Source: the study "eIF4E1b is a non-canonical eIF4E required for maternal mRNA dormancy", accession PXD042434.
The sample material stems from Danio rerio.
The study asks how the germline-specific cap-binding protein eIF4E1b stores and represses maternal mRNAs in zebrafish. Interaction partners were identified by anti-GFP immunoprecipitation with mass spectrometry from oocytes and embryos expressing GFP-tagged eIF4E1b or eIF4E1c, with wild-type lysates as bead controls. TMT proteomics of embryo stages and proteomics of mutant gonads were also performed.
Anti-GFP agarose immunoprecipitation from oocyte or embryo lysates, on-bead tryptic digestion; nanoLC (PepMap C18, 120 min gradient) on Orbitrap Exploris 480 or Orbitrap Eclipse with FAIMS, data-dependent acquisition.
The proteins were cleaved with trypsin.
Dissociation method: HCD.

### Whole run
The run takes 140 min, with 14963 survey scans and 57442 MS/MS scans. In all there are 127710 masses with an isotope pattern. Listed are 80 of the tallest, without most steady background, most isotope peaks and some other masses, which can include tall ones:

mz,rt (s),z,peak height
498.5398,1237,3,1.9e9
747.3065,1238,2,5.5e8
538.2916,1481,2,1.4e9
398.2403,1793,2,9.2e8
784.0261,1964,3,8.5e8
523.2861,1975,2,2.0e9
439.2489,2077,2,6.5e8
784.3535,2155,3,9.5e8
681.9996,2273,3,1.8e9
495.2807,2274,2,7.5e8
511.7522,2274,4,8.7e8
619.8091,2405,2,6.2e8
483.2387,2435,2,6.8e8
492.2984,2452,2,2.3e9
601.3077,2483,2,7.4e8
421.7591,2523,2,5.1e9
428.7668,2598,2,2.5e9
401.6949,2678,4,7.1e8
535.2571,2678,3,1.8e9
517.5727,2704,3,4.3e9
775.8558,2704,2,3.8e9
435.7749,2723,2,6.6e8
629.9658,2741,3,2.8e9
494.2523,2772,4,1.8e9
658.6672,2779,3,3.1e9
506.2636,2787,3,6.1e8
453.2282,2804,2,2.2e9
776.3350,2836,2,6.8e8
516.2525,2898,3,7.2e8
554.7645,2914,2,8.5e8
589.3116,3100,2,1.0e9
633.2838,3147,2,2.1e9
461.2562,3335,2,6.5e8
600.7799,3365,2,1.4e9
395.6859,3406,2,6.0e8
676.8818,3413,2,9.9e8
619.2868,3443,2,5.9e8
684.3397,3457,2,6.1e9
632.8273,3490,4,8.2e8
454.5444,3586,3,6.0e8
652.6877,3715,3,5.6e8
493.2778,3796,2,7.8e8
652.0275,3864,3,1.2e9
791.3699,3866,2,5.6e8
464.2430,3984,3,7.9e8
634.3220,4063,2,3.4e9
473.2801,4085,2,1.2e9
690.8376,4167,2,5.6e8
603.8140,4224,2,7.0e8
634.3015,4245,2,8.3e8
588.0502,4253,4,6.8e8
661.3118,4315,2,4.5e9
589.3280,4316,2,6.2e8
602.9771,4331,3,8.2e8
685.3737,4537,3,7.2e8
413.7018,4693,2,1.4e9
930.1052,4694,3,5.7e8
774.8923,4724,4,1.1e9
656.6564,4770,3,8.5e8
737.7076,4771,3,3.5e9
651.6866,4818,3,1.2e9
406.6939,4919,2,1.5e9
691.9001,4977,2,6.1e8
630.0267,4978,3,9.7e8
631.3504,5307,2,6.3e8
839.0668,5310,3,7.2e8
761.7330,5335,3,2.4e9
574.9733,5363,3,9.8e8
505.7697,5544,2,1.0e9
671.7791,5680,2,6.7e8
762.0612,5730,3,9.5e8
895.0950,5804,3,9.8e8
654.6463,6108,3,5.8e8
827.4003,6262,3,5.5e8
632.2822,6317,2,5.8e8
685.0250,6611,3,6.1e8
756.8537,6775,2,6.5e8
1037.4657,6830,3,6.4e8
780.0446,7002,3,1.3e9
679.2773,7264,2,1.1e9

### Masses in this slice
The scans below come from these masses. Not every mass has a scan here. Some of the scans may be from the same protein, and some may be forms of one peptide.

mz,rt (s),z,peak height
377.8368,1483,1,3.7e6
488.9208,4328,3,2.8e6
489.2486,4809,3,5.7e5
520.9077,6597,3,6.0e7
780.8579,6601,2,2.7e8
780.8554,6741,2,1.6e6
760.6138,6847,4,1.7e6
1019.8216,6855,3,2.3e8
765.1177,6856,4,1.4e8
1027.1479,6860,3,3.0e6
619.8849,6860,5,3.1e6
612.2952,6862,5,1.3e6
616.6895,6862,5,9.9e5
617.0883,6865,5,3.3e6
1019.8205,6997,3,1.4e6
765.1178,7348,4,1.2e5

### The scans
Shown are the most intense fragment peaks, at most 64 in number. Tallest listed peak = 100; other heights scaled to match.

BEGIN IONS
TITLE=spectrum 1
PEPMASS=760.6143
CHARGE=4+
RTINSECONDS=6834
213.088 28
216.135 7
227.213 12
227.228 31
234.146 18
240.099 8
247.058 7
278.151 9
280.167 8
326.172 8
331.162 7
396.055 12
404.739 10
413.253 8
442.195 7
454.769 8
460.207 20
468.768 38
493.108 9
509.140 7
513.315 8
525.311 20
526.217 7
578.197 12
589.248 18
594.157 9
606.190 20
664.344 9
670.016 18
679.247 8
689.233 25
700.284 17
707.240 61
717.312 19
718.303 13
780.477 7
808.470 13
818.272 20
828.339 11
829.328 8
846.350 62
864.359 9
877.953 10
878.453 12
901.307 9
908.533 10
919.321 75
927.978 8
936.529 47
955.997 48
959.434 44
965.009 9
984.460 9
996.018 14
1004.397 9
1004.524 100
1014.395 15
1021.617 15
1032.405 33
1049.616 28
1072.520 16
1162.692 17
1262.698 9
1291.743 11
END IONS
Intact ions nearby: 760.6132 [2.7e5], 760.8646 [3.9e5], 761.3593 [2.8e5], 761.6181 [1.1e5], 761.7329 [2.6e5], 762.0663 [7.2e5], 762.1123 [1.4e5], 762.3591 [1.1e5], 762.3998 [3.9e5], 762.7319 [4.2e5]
Peak assignments: 234.146: y2 +SK, 331.162: y3 +D[-18.0106], 460.207: y4 +E, 589.248: y5 +E, 717.312: y6 +Q, 846.350: y7 +E, 959.434: y8 +I, 1072.520: y9 +I, 877.953: y15²⁺, 955.997: y17²⁺ +GV, 1004.524: y18²⁺ +P, 670.016: y18³⁺, 594.157: b5, 707.240: b6 +L, 919.321: b8 +PD, 1032.405: b9 +I, 984.460: b18²⁺, 216.135: y2-H2O, 442.195: y4-H2O, 700.284: y6-NH3, 828.339: y7-H2O, 829.328: y7-NH3, 996.018: y18-NH3²⁺, 278.151: b3-H2O, 689.233: b6-H2O, 901.307: b8-H2O, 1014.395: b9-H2O, 679.247: a6, 213.088: int. PD, 247.058: int. PC[+45.9877], 326.172: int. LPD, 396.055: int. PC[+45.9877]C[+45.9877], 493.108: int. PPC[+45.9877]C[+45.9877], 509.140: int. PC[+45.9877]C[+45.9877]L, 606.190: int. PPC[+45.9877]C[+45.9877]L, 878.453: y15²⁺ 13C
Interpretation: TPPC[+45.9877]C[+45.9877]LPDIPGVTRPSLQIIEQEED[-18.0106]SK
Confidence: 0.25
Runners-up: TPPC[+45.9877]C[+45.9877]LPDIPGVTRPSLQIIEQEE[-18.0106]DSK [0.05]; TPPC[+45.9877]C[+45.9877]LPDIPGVTRPSLQIIEQEEDS[-18.0106]K [0.05]; another sequence or form [0.65]

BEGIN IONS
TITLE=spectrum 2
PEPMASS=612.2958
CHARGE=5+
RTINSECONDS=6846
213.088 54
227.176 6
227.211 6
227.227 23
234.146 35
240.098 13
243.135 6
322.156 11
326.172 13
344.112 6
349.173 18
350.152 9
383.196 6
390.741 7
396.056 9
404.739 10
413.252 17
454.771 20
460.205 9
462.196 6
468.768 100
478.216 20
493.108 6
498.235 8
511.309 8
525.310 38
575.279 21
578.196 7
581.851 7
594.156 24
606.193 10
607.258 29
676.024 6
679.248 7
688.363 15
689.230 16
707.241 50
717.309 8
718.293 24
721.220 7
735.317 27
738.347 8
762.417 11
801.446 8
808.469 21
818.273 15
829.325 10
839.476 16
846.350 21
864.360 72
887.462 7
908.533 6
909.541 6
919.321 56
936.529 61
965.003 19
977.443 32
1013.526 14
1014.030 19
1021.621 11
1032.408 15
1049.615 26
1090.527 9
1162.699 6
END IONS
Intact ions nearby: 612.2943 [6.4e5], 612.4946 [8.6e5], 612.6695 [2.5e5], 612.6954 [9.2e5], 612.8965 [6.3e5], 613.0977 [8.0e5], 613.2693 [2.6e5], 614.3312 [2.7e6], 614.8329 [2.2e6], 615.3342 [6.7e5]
Peak assignments: 234.146: y2 +SK, 349.173: y3 +D, 478.216: y4 +E, 607.258: y5 +E, 735.317: y6 +Q, 864.360: y7 +E, 977.443: y8 +I, 1090.527: y9 +I, 965.003: y17²⁺, 1013.526: y18²⁺ +P, 676.024: y18³⁺, 594.156: b5, 707.241: b6 +L, 919.321: b8 +PD, 1032.408: b9 +I, 460.205: y4-H2O, 717.309: y6-H2O, 718.293: y6-NH3, 846.350: y7-H2O, 689.230: b6-H2O, 679.248: a6, 213.088: int. PD, 227.176: int. II, 243.135: int. IE, 326.172: int. LPD, 344.112: int. PPC[+45.9877], 383.196: int. DIPG, 396.056: int. PC[+45.9877]C[+45.9877], 493.108: int. PPC[+45.9877]C[+45.9877], 606.193: int. PPC[+45.9877]C[+45.9877]L, 721.220: int. PC[+45.9877]C[+45.9877]LPD, 1014.030: y18²⁺ 13C
Interpretation: TPPC[+45.9877]C[+45.9877]LPDIPGVTRPSLQIIEQEEDSK
Confidence: 0.90

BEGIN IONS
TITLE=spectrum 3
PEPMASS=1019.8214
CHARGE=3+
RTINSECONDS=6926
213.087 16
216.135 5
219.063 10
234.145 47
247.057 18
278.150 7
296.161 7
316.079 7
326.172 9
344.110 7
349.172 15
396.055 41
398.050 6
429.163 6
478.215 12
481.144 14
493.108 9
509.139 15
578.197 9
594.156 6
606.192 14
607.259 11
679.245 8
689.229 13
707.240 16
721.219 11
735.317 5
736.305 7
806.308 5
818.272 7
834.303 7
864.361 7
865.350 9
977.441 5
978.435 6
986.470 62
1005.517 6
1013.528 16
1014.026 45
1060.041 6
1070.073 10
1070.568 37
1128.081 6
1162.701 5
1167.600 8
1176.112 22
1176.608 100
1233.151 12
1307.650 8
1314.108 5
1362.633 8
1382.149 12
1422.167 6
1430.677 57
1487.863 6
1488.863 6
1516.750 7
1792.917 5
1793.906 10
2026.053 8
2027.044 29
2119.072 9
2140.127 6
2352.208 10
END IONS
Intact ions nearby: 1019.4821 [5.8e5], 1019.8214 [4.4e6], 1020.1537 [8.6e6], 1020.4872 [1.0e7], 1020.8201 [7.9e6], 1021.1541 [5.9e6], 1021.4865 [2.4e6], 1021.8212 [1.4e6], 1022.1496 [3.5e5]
The same neutral mass as scan 2, in a different charge state. The peaks in common include scan 2's y2, y3, y4, y5, y6, y7, y8 and y18²⁺.
Peak assignments: 234.145: y2 +SK, 349.172: y3 +D, 478.215: y4 +E, 607.259: y5 +E, 735.317: y6 +Q, 864.361: y7 +E, 977.441: y8 +I, 2026.053: y18, 1013.528: y18²⁺, 1070.073: y19²⁺ +I, 1176.112: y21²⁺ +PD, 296.161: b3 +TPP, 594.156: b5 +C[+45.9877]C[+45.9877], 707.240: b6 +L, 216.135: y2-H2O, 1167.600: y21-NH3²⁺, 278.150: b3-H2O, 689.229: b6-H2O, 679.245: a6, 326.172: int. LPD, 344.110: int. PPC[+45.9877], 396.055: int. PC[+45.9877]C[+45.9877], 493.108: int. PPC[+45.9877]C[+45.9877], 509.139: int. PC[+45.9877]C[+45.9877]L, 606.192: int. PPC[+45.9877]C[+45.9877]L, 721.219: int. PC[+45.9877]C[+45.9877]LPD
Interpretation: TPPC[+45.9877]C[+45.9877]LPDIPGVTRPSLQIIEQEEDSK
Confidence: 0.90

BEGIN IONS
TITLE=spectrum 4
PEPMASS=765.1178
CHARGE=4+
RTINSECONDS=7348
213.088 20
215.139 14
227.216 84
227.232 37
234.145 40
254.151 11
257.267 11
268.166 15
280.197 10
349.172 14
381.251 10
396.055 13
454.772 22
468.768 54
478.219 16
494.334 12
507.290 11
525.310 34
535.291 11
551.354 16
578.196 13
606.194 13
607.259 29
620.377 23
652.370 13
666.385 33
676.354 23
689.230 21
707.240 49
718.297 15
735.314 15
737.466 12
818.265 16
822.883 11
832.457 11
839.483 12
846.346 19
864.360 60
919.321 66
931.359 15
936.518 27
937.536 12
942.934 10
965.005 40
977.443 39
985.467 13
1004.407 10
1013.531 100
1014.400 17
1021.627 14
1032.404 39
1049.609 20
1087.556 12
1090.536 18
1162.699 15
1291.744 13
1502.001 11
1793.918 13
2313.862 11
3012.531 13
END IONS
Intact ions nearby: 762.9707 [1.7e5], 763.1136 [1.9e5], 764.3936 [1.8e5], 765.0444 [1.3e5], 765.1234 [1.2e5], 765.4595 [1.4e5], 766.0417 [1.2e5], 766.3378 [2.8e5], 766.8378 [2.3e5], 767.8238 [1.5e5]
The same neutral mass as scan 3, in a different charge state, but 7 min later. Shared peaks include scan 3's y2, y3, y4, y5, y6, y7, y8 and y18²⁺.
Peak assignments: 234.145: y2 +SK, 349.172: y3 +D, 478.219: y4 +E, 607.259: y5 +E, 735.314: y6 +Q, 864.360: y7 +E, 977.443: y8 +I, 1090.536: y9 +I, 965.005: y17²⁺, 1013.531: y18²⁺ +P, 707.240: b6, 919.321: b8 +PD, 1032.404: b9 +I, 718.297: y6-NH3, 846.346: y7-H2O, 689.230: b6-H2O, 1014.400: b9-H2O, 268.166: a3, 1004.407: a9, 213.088: int. PD, 254.151: int. PGV, 396.055: int. PC[+45.9877]C[+45.9877], 606.194: int. PPC[+45.9877]C[+45.9877]L
Interpretation: TPPC[+45.9877]C[+45.9877]LPDIPGVTRPSLQIIEQEEDSK
Confidence: 0.90

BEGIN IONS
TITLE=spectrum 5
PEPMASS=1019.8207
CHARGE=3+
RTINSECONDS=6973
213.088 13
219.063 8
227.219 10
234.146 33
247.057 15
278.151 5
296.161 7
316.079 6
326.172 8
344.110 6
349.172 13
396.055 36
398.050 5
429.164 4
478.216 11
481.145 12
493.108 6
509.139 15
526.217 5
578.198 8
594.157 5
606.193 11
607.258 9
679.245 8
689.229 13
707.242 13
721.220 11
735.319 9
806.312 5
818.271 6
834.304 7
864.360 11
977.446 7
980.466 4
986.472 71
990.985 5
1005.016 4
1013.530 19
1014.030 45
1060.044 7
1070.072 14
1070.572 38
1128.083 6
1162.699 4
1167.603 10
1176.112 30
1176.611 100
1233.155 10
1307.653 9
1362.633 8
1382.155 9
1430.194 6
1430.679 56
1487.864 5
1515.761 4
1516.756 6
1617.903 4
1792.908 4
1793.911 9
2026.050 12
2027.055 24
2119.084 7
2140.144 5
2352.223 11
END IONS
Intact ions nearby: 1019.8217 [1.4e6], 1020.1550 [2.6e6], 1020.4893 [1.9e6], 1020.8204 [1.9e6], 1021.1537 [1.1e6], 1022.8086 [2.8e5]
The same neutral mass as scan 4, at another charge, but 6 min earlier. Recurring here: scan 4's y2, y3, y4, y5, y6, y7, y8 and y18²⁺.
Peak assignments: 234.146: y2 +SK, 349.172: y3 +D, 478.216: y4 +E, 607.258: y5 +E, 735.319: y6 +Q, 864.360: y7 +E, 977.446: y8 +I, 1515.761: y13, 2026.050: y18, 1013.530: y18²⁺, 1070.072: y19²⁺ +I, 1176.112: y21²⁺ +PD, 296.161: b3 +TPP, 594.157: b5 +C[+45.9877]C[+45.9877], 707.242: b6 +L, 1005.016: y18-NH3²⁺, 1167.603: y21-NH3²⁺, 278.151: b3-H2O, 689.229: b6-H2O, 679.245: a6, 326.172: int. LPD, 344.110: int. PPC[+45.9877], 396.055: int. PC[+45.9877]C[+45.9877], 493.108: int. PPC[+45.9877]C[+45.9877], 509.139: int. PC[+45.9877]C[+45.9877]L, 606.193: int. PPC[+45.9877]C[+45.9877]L, 721.220: int. PC[+45.9877]C[+45.9877]LPD, 1014.030: y18²⁺ 13C, 1516.756: y13 13C, 2027.055: y18 13C
Interpretation: TPPC[+45.9877]C[+45.9877]LPDIPGVTRPSLQIIEQEEDSK
Confidence: 0.90

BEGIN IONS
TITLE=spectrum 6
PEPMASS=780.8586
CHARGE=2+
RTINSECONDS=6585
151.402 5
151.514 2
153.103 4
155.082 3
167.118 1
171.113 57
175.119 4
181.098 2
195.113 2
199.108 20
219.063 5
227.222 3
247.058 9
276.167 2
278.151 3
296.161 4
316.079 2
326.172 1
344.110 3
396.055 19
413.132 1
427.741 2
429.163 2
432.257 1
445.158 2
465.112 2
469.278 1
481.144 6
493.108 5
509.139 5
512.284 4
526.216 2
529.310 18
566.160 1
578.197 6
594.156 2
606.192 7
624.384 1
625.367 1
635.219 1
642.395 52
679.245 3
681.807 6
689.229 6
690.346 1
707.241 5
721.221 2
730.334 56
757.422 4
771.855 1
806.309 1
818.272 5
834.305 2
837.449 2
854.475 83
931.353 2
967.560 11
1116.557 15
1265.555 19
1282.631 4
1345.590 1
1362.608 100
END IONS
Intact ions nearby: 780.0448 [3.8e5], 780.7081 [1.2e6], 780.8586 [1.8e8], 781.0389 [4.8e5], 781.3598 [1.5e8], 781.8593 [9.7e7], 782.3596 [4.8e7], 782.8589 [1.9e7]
Compared with scan 5, this peptide measures about 1496.74 Da lighter. Shared peaks include that scan's b3, b5 and b6. Shifted by that mass, divided by the ion's charge: scan 5's y18 to 529.310 (y5 here), y21²⁺ to 427.741 (y8²⁺ here).
Peak assignments: 175.119: y1 +R, 276.167: y2 +T, 432.257: y4 +GV, 529.310: y5 +P, 642.395: y6 +I, 757.422: y7 +D, 854.475: y8 +P, 427.741: y8²⁺, 967.560: y9 +L, 1116.557: y10 +C[+45.9877], 1265.555: y11 +C[+45.9877], 1362.608: y12 +P, 681.807: y12²⁺, 730.334: y13²⁺ +P, 199.108: b2 +TP, 296.161: b3 +P, 445.158: b4 +C[+45.9877], 594.156: b5 +C[+45.9877], 707.241: b6 +L, 512.284: y5-NH3, 624.384: y6-H2O, 625.367: y6-NH3, 837.449: y8-NH3, 1345.590: y12-NH3, 181.098: b2-H2O, 278.151: b3-H2O, 689.229: b6-H2O, 171.113: a2, 566.160: a5, 679.245: a6, 771.855: prec-H2O²⁺, 155.082: int. PG, 167.118: int. PP-CO, 195.113: int. PP, 219.063: int. PC[+45.9877]-CO, 247.058: int. PC[+45.9877], 326.172: int. LPD, 344.110: int. PPC[+45.9877], 396.055: int. PC[+45.9877]C[+45.9877], 493.108: int. PPC[+45.9877]C[+45.9877], 509.139: int. PC[+45.9877]C[+45.9877]L, 606.192: int. PPC[+45.9877]C[+45.9877]L, 721.221: int. PC[+45.9877]C[+45.9877]LPD
Interpretation: TPPC[+45.9877]C[+45.9877]LPDIPGVTR
Confidence: 0.90

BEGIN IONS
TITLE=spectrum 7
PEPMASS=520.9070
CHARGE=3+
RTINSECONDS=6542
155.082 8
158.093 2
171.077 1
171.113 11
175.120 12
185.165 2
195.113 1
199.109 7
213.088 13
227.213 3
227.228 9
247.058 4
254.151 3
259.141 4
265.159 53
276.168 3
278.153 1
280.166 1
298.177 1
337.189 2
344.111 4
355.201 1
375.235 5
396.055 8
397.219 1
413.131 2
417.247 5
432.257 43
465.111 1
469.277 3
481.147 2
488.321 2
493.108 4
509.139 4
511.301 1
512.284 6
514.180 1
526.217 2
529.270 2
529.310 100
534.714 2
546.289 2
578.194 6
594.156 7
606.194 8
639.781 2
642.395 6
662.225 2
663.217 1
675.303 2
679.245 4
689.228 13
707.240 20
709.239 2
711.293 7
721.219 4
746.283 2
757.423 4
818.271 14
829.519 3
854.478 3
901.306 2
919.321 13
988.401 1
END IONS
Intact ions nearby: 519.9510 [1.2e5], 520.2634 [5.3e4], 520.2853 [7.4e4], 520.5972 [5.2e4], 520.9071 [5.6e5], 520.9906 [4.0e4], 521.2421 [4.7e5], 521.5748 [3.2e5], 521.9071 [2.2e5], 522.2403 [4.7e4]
Same neutral mass as scan 6, in a different charge state. Recurring here: scan 6's b6, y1, y2, y4, y5, y6, y7 and y8.
Peak assignments: 175.120: y1 +R, 276.168: y2 +T, 375.235: y3 +V, 432.257: y4 +G, 529.310: y5 +P, 265.159: y5²⁺, 642.395: y6 +I, 757.423: y7 +D, 854.478: y8 +P, 199.109: b2 +TP, 594.156: b5 +PC[+45.9877]C[+45.9877], 707.240: b6 +L, 919.321: b8 +PD, 158.093: y1-NH3, 259.141: y2-NH3, 511.301: y5-H2O, 512.284: y5-NH3, 278.153: b3-H2O, 689.228: b6-H2O, 901.306: b8-H2O, 171.113: a2, 679.245: a6, 155.082: int. PG, 195.113: int. PP, 213.088: int. PD, 247.058: int. PC[+45.9877], 254.151: int. PGV, 344.111: int. PPC[+45.9877], 355.201: int. PGVT, 396.055: int. PC[+45.9877]C[+45.9877], 493.108: int. PPC[+45.9877]C[+45.9877], 509.139: int. PC[+45.9877]C[+45.9877]L, 606.194: int. PPC[+45.9877]C[+45.9877]L, 721.219: int. PC[+45.9877]C[+45.9877]LPD
Interpretation: TPPC[+45.9877]C[+45.9877]LPDIPGVTR
Confidence: 0.90

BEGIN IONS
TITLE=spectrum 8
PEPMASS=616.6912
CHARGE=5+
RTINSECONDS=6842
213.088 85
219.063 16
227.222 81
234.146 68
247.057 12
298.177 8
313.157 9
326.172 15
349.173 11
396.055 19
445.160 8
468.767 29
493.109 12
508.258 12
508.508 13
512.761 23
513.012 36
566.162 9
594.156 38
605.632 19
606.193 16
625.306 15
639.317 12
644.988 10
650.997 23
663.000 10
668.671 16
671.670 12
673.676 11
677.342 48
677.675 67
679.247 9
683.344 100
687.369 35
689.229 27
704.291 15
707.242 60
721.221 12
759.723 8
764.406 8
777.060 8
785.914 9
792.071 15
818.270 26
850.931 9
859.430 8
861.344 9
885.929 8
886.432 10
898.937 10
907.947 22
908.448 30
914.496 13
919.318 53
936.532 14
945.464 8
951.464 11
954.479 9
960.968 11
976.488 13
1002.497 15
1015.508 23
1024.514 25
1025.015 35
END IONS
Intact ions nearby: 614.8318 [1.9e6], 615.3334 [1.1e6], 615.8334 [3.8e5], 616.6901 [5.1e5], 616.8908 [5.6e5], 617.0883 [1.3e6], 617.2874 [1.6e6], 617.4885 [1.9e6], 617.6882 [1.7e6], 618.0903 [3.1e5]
Peak assignments: 234.146: y2 +SK, 349.173: y3 +D, 677.342: y11²⁺, 650.997: y17³⁺, 1024.514: y18²⁺ +P, 683.344: y18³⁺, 445.160: b4, 594.156: b5 +C[+45.9877], 707.242: b6 +L, 919.318: b8 +PD, 1015.508: y18-H2O²⁺, 689.229: b6-H2O, 566.162: a5, 679.247: a6, 298.177: int. PSL, 326.172: int. LPD, 396.055: int. PC[+45.9877]C[+45.9877], 493.109: int. PPC[+45.9877]C[+45.9877], 606.193: int. PPC[+45.9877]C[+45.9877]L, 721.221: int. PC[+45.9877]C[+45.9877]LPD, 1025.015: y18²⁺ 13C
Interpretation: TPPC[Methylthio]C[Methylthio]LPDIPGVTRPSLQIIEQEEDSK with a sodium ion in place of a proton (+21.982 Da) (unlocalised)
Confidence: 0.40
Runners-up: another sequence or form [0.60]

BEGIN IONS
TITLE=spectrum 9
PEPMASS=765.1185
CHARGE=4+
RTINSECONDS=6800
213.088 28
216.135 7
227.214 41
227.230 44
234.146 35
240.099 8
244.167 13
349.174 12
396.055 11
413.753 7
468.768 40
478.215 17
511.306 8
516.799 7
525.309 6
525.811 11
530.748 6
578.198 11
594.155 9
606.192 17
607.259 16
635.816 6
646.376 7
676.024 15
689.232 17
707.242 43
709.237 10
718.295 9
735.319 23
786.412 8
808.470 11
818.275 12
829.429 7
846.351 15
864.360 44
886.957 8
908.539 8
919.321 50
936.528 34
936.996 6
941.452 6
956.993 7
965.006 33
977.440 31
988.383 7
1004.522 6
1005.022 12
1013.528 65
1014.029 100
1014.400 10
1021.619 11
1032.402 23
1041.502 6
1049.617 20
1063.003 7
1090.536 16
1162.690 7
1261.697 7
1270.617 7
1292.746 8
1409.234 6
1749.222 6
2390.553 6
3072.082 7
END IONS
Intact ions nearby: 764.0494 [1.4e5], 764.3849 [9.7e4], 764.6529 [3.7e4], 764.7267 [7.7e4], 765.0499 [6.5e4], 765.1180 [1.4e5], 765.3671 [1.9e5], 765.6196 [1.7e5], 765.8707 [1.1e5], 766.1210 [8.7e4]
Same neutral mass as scan 2, in a different charge state. The peaks in common include that scan's y5, y6, y7, y8, y9, y17²⁺, y18²⁺ and y18³⁺.
Peak assignments: 234.146: y2 +SK, 349.174: y3 +D, 478.215: y4 +E, 607.259: y5 +E, 735.319: y6 +Q, 864.360: y7 +E, 977.440: y8 +I, 1090.536: y9 +I, 886.957: y15²⁺, 965.006: y17²⁺ +GV, 1013.528: y18²⁺ +P, 676.024: y18³⁺, 594.155: b5, 707.242: b6 +L, 919.321: b8 +PD, 1032.402: b9 +I, 216.135: y2-H2O, 718.295: y6-NH3, 846.351: y7-H2O, 1004.522: y18-H2O²⁺, 1005.022: y18-NH3²⁺, 689.232: b6-H2O, 1014.400: b9-H2O, 213.088: int. PD, 396.055: int. PC[+45.9877]C[+45.9877], 606.192: int. PPC[+45.9877]C[+45.9877]L, 1014.029: y18²⁺ 13C
Interpretation: TPPC[+45.9877]C[+45.9877]LPDIPGVTRPSLQIIEQEEDSK
Confidence: 0.90

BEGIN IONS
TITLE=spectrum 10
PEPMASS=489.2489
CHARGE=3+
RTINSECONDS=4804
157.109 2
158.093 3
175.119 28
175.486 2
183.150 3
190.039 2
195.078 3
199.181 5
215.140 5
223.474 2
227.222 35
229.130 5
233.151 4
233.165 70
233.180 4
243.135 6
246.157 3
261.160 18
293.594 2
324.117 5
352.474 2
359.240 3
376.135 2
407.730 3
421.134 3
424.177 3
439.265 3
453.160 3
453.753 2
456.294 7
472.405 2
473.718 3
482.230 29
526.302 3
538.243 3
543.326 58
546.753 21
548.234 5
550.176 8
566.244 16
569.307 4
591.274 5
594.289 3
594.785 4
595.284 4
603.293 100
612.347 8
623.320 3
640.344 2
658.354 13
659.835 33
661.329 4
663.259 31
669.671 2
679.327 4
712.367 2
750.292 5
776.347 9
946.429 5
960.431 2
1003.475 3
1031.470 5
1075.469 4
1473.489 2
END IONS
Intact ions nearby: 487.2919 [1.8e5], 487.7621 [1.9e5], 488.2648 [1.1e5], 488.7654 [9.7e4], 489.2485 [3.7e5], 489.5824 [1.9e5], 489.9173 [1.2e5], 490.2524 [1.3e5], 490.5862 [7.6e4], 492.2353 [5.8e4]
Peak assignments: 175.119: y1 +R, 246.157: y2 +A, 359.240: y3 +I, 456.294: y4 +P, 543.326: y5 +S, 658.354: y6 +N[+0.9840], 407.730: y7²⁺ +R, 482.230: y8²⁺ +C[+45.9877], 546.753: y9²⁺ +E, 603.293: y10²⁺ +L, 659.835: y11²⁺ +L, 261.160: b2 +FL, 157.109: y1-H2O, 158.093: y1-NH3, 229.130: y2-NH3, 439.265: y4-NH3, 526.302: y5-NH3, 640.344: y6-H2O, 946.429: y8-NH3, 473.718: y8-NH3²⁺, 1075.469: y9-NH3, 538.243: y9-NH3²⁺, 594.289: y10-H2O²⁺, 594.785: y10-NH3²⁺, 233.165: a2, 215.140: int. LE-CO, 243.135: int. LE, 421.134: int. C[+45.9877]RN[+0.9840], 548.234: int. LEC[+45.9877]R, 550.176: int. EC[+45.9877]RN[+0.9840], 595.284: y10-NH3²⁺ 13C
Interpretation: FLLEC[+45.9877]RN[+0.9840]SPIAR
Confidence: 0.90

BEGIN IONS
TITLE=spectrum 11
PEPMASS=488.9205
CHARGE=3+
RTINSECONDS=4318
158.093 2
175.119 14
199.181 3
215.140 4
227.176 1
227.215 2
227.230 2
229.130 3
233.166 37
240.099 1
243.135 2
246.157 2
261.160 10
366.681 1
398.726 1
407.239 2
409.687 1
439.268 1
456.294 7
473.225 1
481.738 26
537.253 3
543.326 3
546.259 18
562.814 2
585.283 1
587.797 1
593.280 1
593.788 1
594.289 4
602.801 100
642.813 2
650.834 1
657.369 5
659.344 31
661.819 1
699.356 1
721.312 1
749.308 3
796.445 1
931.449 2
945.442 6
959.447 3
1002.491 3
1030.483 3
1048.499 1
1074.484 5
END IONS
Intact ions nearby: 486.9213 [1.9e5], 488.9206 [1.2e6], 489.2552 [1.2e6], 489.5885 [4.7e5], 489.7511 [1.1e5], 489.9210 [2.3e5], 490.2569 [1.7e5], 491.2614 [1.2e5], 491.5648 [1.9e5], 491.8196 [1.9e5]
Compared with scan 10, this peptide measures about 0.99 Da lighter. The peaks in common include that scan's b2, y1, y2, y4 and y5. Shifted by that mass, divided by the ion's charge: that scan's y6 to 657.369, y7²⁺ to 407.239, y8²⁺ to 481.738, y9²⁺ to 546.259, y10²⁺ to 602.801.
Peak assignments: 175.119: y1 +R, 246.157: y2 +A, 456.294: y4 +PI, 543.326: y5 +S, 657.369: y6 +N, 407.239: y7²⁺ +R, 481.738: y8²⁺ +C[+45.9877], 546.259: y9²⁺ +E, 602.801: y10²⁺ +L, 659.344: y11²⁺ +L, 261.160: b2 +FL, 158.093: y1-NH3, 229.130: y2-NH3, 439.268: y4-NH3, 796.445: y7-NH3, 398.726: y7-NH3²⁺, 945.442: y8-NH3, 473.225: y8-NH3²⁺, 1074.484: y9-NH3, 537.253: y9-H2O²⁺, 594.289: y10-NH3²⁺, 650.834: y11-NH3²⁺, 233.166: a2, 199.181: int. LL-CO, 215.140: int. LE-CO, 227.176: int. LL, 243.135: int. LE
Interpretation: FLLEC[+45.9877]RNSPIAR
Confidence: 0.90

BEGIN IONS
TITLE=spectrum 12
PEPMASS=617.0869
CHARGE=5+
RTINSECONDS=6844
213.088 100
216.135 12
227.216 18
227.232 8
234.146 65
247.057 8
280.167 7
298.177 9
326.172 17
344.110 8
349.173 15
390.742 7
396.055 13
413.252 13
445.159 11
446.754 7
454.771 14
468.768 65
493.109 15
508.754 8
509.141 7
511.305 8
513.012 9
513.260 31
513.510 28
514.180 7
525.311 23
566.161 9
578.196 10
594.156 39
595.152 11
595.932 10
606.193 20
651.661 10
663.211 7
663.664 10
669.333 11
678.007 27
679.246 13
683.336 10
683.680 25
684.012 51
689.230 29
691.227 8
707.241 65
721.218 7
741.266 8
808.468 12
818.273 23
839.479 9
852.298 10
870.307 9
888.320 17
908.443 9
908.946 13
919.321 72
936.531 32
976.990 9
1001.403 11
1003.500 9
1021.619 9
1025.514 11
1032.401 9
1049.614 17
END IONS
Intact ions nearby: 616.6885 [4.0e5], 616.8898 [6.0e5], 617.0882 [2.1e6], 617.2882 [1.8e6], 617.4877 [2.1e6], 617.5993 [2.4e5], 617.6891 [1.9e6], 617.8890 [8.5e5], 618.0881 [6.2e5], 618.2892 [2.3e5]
Peak assignments: 234.146: y2 +SK, 349.173: y3 +D, 888.320: y7, 1001.403: y8 +I, 976.990: y17²⁺, 651.661: y17³⁺, 1025.514: y18²⁺ +P, 684.012: y18³⁺, 445.159: b4, 594.156: b5 +C[+45.9877], 707.241: b6 +L, 919.321: b8 +PD, 1032.401: b9 +I, 216.135: y2-H2O, 741.266: y6-H2O, 870.307: y7-H2O, 689.230: b6-H2O, 566.161: a5, 679.246: a6, 280.167: int. PSL-H2O, 298.177: int. PSL, 326.172: int. LPD, 344.110: int. PPC[+45.9877], 396.055: int. PC[+45.9877]C[+45.9877], 493.109: int. PPC[+45.9877]C[+45.9877], 509.141: int. PC[+45.9877]C[+45.9877]L, 606.193: int. PPC[+45.9877]C[+45.9877]L, 721.218: int. PC[+45.9877]C[+45.9877]LPD
Interpretation: TPPC[Methylthio]C[Methylthio]LPDIPGVTRPSLQIIEQEEDSK with an aluminium ion in place of three protons (+23.958 Da) (unlocalised)
Confidence: 0.40
Runners-up: another sequence or form [0.60]

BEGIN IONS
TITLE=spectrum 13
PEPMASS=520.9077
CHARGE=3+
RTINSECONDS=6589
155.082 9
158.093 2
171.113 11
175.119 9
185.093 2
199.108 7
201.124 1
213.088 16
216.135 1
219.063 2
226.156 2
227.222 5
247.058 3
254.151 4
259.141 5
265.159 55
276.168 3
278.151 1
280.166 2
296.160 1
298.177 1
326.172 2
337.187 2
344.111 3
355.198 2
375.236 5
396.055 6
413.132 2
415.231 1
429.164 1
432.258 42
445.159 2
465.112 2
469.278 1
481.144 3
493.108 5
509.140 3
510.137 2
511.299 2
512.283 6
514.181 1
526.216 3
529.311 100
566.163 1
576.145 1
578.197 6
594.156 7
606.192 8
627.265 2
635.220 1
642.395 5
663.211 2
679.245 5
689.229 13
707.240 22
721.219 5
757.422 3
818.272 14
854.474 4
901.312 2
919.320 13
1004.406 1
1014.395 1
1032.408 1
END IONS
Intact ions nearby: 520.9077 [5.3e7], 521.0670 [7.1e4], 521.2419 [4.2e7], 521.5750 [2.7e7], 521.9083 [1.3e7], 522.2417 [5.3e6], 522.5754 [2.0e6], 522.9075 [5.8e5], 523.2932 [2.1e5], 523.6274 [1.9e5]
The same neutral mass as scan 6, in a different charge state and at about the same time. Recurring here: scan 6's b6, y1, y2, y4, y5, y6, y7 and y8.
Peak assignments: 175.119: y1 +R, 276.168: y2 +T, 375.236: y3 +V, 432.258: y4 +G, 529.311: y5 +P, 265.159: y5²⁺, 642.395: y6 +I, 757.422: y7 +D, 854.474: y8 +P, 199.108: b2 +TP, 296.160: b3 +P, 445.159: b4 +C[+45.9877], 594.156: b5 +C[+45.9877], 707.240: b6 +L, 919.320: b8 +PD, 1032.408: b9 +I, 158.093: y1-NH3, 259.141: y2-NH3, 415.231: y4-NH3, 511.299: y5-H2O, 512.283: y5-NH3, 278.151: b3-H2O, 576.145: b5-H2O, 689.229: b6-H2O, 901.312: b8-H2O, 1014.395: b9-H2O, 171.113: a2, 566.163: a5, 679.245: a6, 1004.406: a9, 155.082: int. PG, 185.093: int. PD-CO, 201.124: int. VT, 213.088: int. PD, 219.063: int. PC[+45.9877]-CO, 247.058: int. PC[+45.9877], 254.151: int. PGV, 326.172: int. LPD, 344.111: int. PPC[+45.9877], 355.198: int. PGVT, 396.055: int. PC[+45.9877]C[+45.9877], 493.108: int. PPC[+45.9877]C[+45.9877], 509.140: int. PC[+45.9877]C[+45.9877]L, 606.192: int. PPC[+45.9877]C[+45.9877]L, 721.219: int. PC[+45.9877]C[+45.9877]LPD
Interpretation: TPPC[+45.9877]C[+45.9877]LPDIPGVTR
Confidence: 0.90

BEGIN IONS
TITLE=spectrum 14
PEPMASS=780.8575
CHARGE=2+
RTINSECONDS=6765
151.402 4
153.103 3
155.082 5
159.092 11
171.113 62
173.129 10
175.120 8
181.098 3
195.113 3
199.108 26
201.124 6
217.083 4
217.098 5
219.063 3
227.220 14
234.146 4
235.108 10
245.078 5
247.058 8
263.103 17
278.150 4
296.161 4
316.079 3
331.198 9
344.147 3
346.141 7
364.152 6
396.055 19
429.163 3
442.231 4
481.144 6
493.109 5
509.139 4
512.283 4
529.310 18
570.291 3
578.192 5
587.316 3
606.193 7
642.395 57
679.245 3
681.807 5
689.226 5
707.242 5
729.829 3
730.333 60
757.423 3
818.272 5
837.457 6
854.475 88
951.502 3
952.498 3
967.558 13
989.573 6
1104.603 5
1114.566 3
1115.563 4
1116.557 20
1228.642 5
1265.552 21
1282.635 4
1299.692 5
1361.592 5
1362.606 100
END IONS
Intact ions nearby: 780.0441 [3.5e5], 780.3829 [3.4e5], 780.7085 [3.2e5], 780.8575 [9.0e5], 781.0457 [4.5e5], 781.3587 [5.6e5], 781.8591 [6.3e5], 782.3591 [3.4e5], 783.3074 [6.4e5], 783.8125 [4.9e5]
The same neutral mass as scan 13, at another charge, but 3 min later. Shared peaks include scan 13's b2, b3, b6, y1, y5, y6, y7 and y8.
Peak assignments: 175.120: y1 +R, 529.310: y5, 642.395: y6 +I, 757.423: y7 +D, 854.475: y8 +P, 967.558: y9 +L, 1116.557: y10 +C[+45.9877], 1265.552: y11 +C[+45.9877], 1362.606: y12 +P, 681.807: y12²⁺, 730.333: y13²⁺ +P, 199.108: b2 +TP, 296.161: b3 +P, 707.242: b6 +C[+45.9877]C[+45.9877]L, 512.283: y5-NH3, 181.098: b2-H2O, 278.150: b3-H2O, 689.226: b6-H2O, 171.113: a2, 679.245: a6, 155.082: int. PG, 173.129: int. VT-CO, 195.113: int. PP, 201.124: int. VT, 219.063: int. PC[+45.9877]-CO, 247.058: int. PC[+45.9877], 396.055: int. PC[+45.9877]C[+45.9877], 493.109: int. PPC[+45.9877]C[+45.9877], 509.139: int. PC[+45.9877]C[+45.9877]L, 606.193: int. PPC[+45.9877]C[+45.9877]L
Interpretation: TPPC[+45.9877]C[+45.9877]LPDIPGVTR
Confidence: 0.90

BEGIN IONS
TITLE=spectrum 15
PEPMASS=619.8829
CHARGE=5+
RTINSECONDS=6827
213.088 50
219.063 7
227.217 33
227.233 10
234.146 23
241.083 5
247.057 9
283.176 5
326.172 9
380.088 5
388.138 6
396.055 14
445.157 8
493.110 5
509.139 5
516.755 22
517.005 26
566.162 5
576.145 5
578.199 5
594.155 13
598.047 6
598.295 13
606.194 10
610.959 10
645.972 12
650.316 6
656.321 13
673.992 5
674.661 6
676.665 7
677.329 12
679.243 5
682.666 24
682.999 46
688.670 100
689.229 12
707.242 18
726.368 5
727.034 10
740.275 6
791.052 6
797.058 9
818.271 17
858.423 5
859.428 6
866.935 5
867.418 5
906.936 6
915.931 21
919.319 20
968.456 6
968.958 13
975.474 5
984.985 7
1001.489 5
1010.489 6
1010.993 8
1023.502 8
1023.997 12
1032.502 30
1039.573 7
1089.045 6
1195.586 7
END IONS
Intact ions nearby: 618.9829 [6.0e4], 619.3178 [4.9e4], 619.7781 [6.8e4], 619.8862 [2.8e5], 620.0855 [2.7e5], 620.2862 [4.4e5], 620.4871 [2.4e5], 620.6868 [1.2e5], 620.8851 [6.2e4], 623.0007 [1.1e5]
Peak assignments: 234.146: y2 +SK, 656.321: y17³⁺, 1032.502: y18²⁺ +P, 688.670: y18³⁺, 1089.045: y19²⁺ +I, 726.368: y19³⁺, 797.058: y21³⁺ +PD, 445.157: b4, 594.155: b5 +C[+45.9877], 707.242: b6 +L, 919.319: b8 +PD, 1023.502: y18-H2O²⁺, 1023.997: y18-NH3²⁺, 576.145: b5-H2O, 689.229: b6-H2O, 566.162: a5, 679.243: a6, 326.172: int. LPD, 396.055: int. PC[+45.9877]C[+45.9877], 493.110: int. PPC[+45.9877]C[+45.9877], 509.139: int. PC[+45.9877]C[+45.9877]L, 606.194: int. PPC[+45.9877]C[+45.9877]L
Interpretation: TPPC[Methylthio]C[Methylthio]LPDIPGVTRPSLQIIEQEEDSK + a calcium ion in place of two protons (+37.947 Da) (site open)
Confidence: 0.40
Runners-up: another sequence or form [0.60]

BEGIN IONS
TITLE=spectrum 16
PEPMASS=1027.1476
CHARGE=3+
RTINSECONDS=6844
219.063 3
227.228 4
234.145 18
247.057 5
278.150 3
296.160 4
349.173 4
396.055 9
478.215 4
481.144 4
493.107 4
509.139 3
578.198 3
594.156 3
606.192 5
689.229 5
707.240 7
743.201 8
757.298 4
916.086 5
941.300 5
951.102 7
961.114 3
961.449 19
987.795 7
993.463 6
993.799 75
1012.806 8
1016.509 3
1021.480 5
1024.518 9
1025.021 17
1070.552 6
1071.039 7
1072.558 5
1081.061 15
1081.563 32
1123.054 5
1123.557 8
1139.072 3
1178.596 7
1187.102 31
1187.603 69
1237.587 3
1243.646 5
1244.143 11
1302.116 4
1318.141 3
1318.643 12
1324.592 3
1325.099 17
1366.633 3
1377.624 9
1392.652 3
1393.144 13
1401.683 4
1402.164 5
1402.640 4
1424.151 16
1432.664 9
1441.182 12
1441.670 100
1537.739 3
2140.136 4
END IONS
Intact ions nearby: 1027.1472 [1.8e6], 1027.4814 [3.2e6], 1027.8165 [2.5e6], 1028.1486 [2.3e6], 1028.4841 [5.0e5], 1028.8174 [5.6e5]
Peak assignments: no assignments
Interpretation: unassigned

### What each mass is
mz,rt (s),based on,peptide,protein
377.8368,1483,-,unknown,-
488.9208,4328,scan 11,FLLEC[+45.9877]RNSPIAR,eif4ebp3
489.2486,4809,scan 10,FLLEC[+45.9877]RN[+0.9840]SPIAR,eif4ebp3
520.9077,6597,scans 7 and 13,TPPC[+45.9877]C[+45.9877]LPDIPGVTR,eif4ebp3
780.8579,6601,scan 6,TPPC[+45.9877]C[+45.9877]LPDIPGVTR,eif4ebp3
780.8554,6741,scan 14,TPPC[+45.9877]C[+45.9877]LPDIPGVTR,eif4ebp3
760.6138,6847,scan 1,TPPC[+45.9877]C[+45.9877]LPDIPGVTRPSLQIIEQEED[-18.0106]SK (only a guess),"eif4ebp3, if the peptide is right"
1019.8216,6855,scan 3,TPPC[+45.9877]C[+45.9877]LPDIPGVTRPSLQIIEQEEDSK,eif4ebp3
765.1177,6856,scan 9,TPPC[+45.9877]C[+45.9877]LPDIPGVTRPSLQIIEQEEDSK,eif4ebp3
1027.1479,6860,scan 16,unknown,-
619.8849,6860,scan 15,TPPC[Methylthio]C[Methylthio]LPDIPGVTRPSLQIIEQEEDSK + a calcium ion in place of two protons (+37.947 Da) (site open) (only a guess),"eif4ebp3, if the peptide is right"
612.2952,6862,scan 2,TPPC[+45.9877]C[+45.9877]LPDIPGVTRPSLQIIEQEEDSK,eif4ebp3
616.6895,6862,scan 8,TPPC[Methylthio]C[Methylthio]LPDIPGVTRPSLQIIEQEEDSK + a sodium ion in place of a proton (+21.982 Da) (site open) (only a guess),"eif4ebp3, if the peptide is right"
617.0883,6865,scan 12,TPPC[Methylthio]C[Methylthio]LPDIPGVTRPSLQIIEQEEDSK with an aluminium ion in place of three protons (+23.958 Da); the site is not settled (only a guess),"eif4ebp3, if the peptide is right"
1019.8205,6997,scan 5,TPPC[+45.9877]C[+45.9877]LPDIPGVTRPSLQIIEQEEDSK,eif4ebp3
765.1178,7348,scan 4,TPPC[+45.9877]C[+45.9877]LPDIPGVTRPSLQIIEQEEDSK,eif4ebp3

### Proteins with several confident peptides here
- Scans 2, 3, 4, 5, 6, 7, 9, 10, 11, 13 and 14: 3 peptides of Eukaryotic translation initiation factor 4E-binding protein 3 (eif4ebp3, Q5U3D2). These scans cover residues 53-91 of its 104 residues. Scans 1, 8, 12 and 15 may belong here too.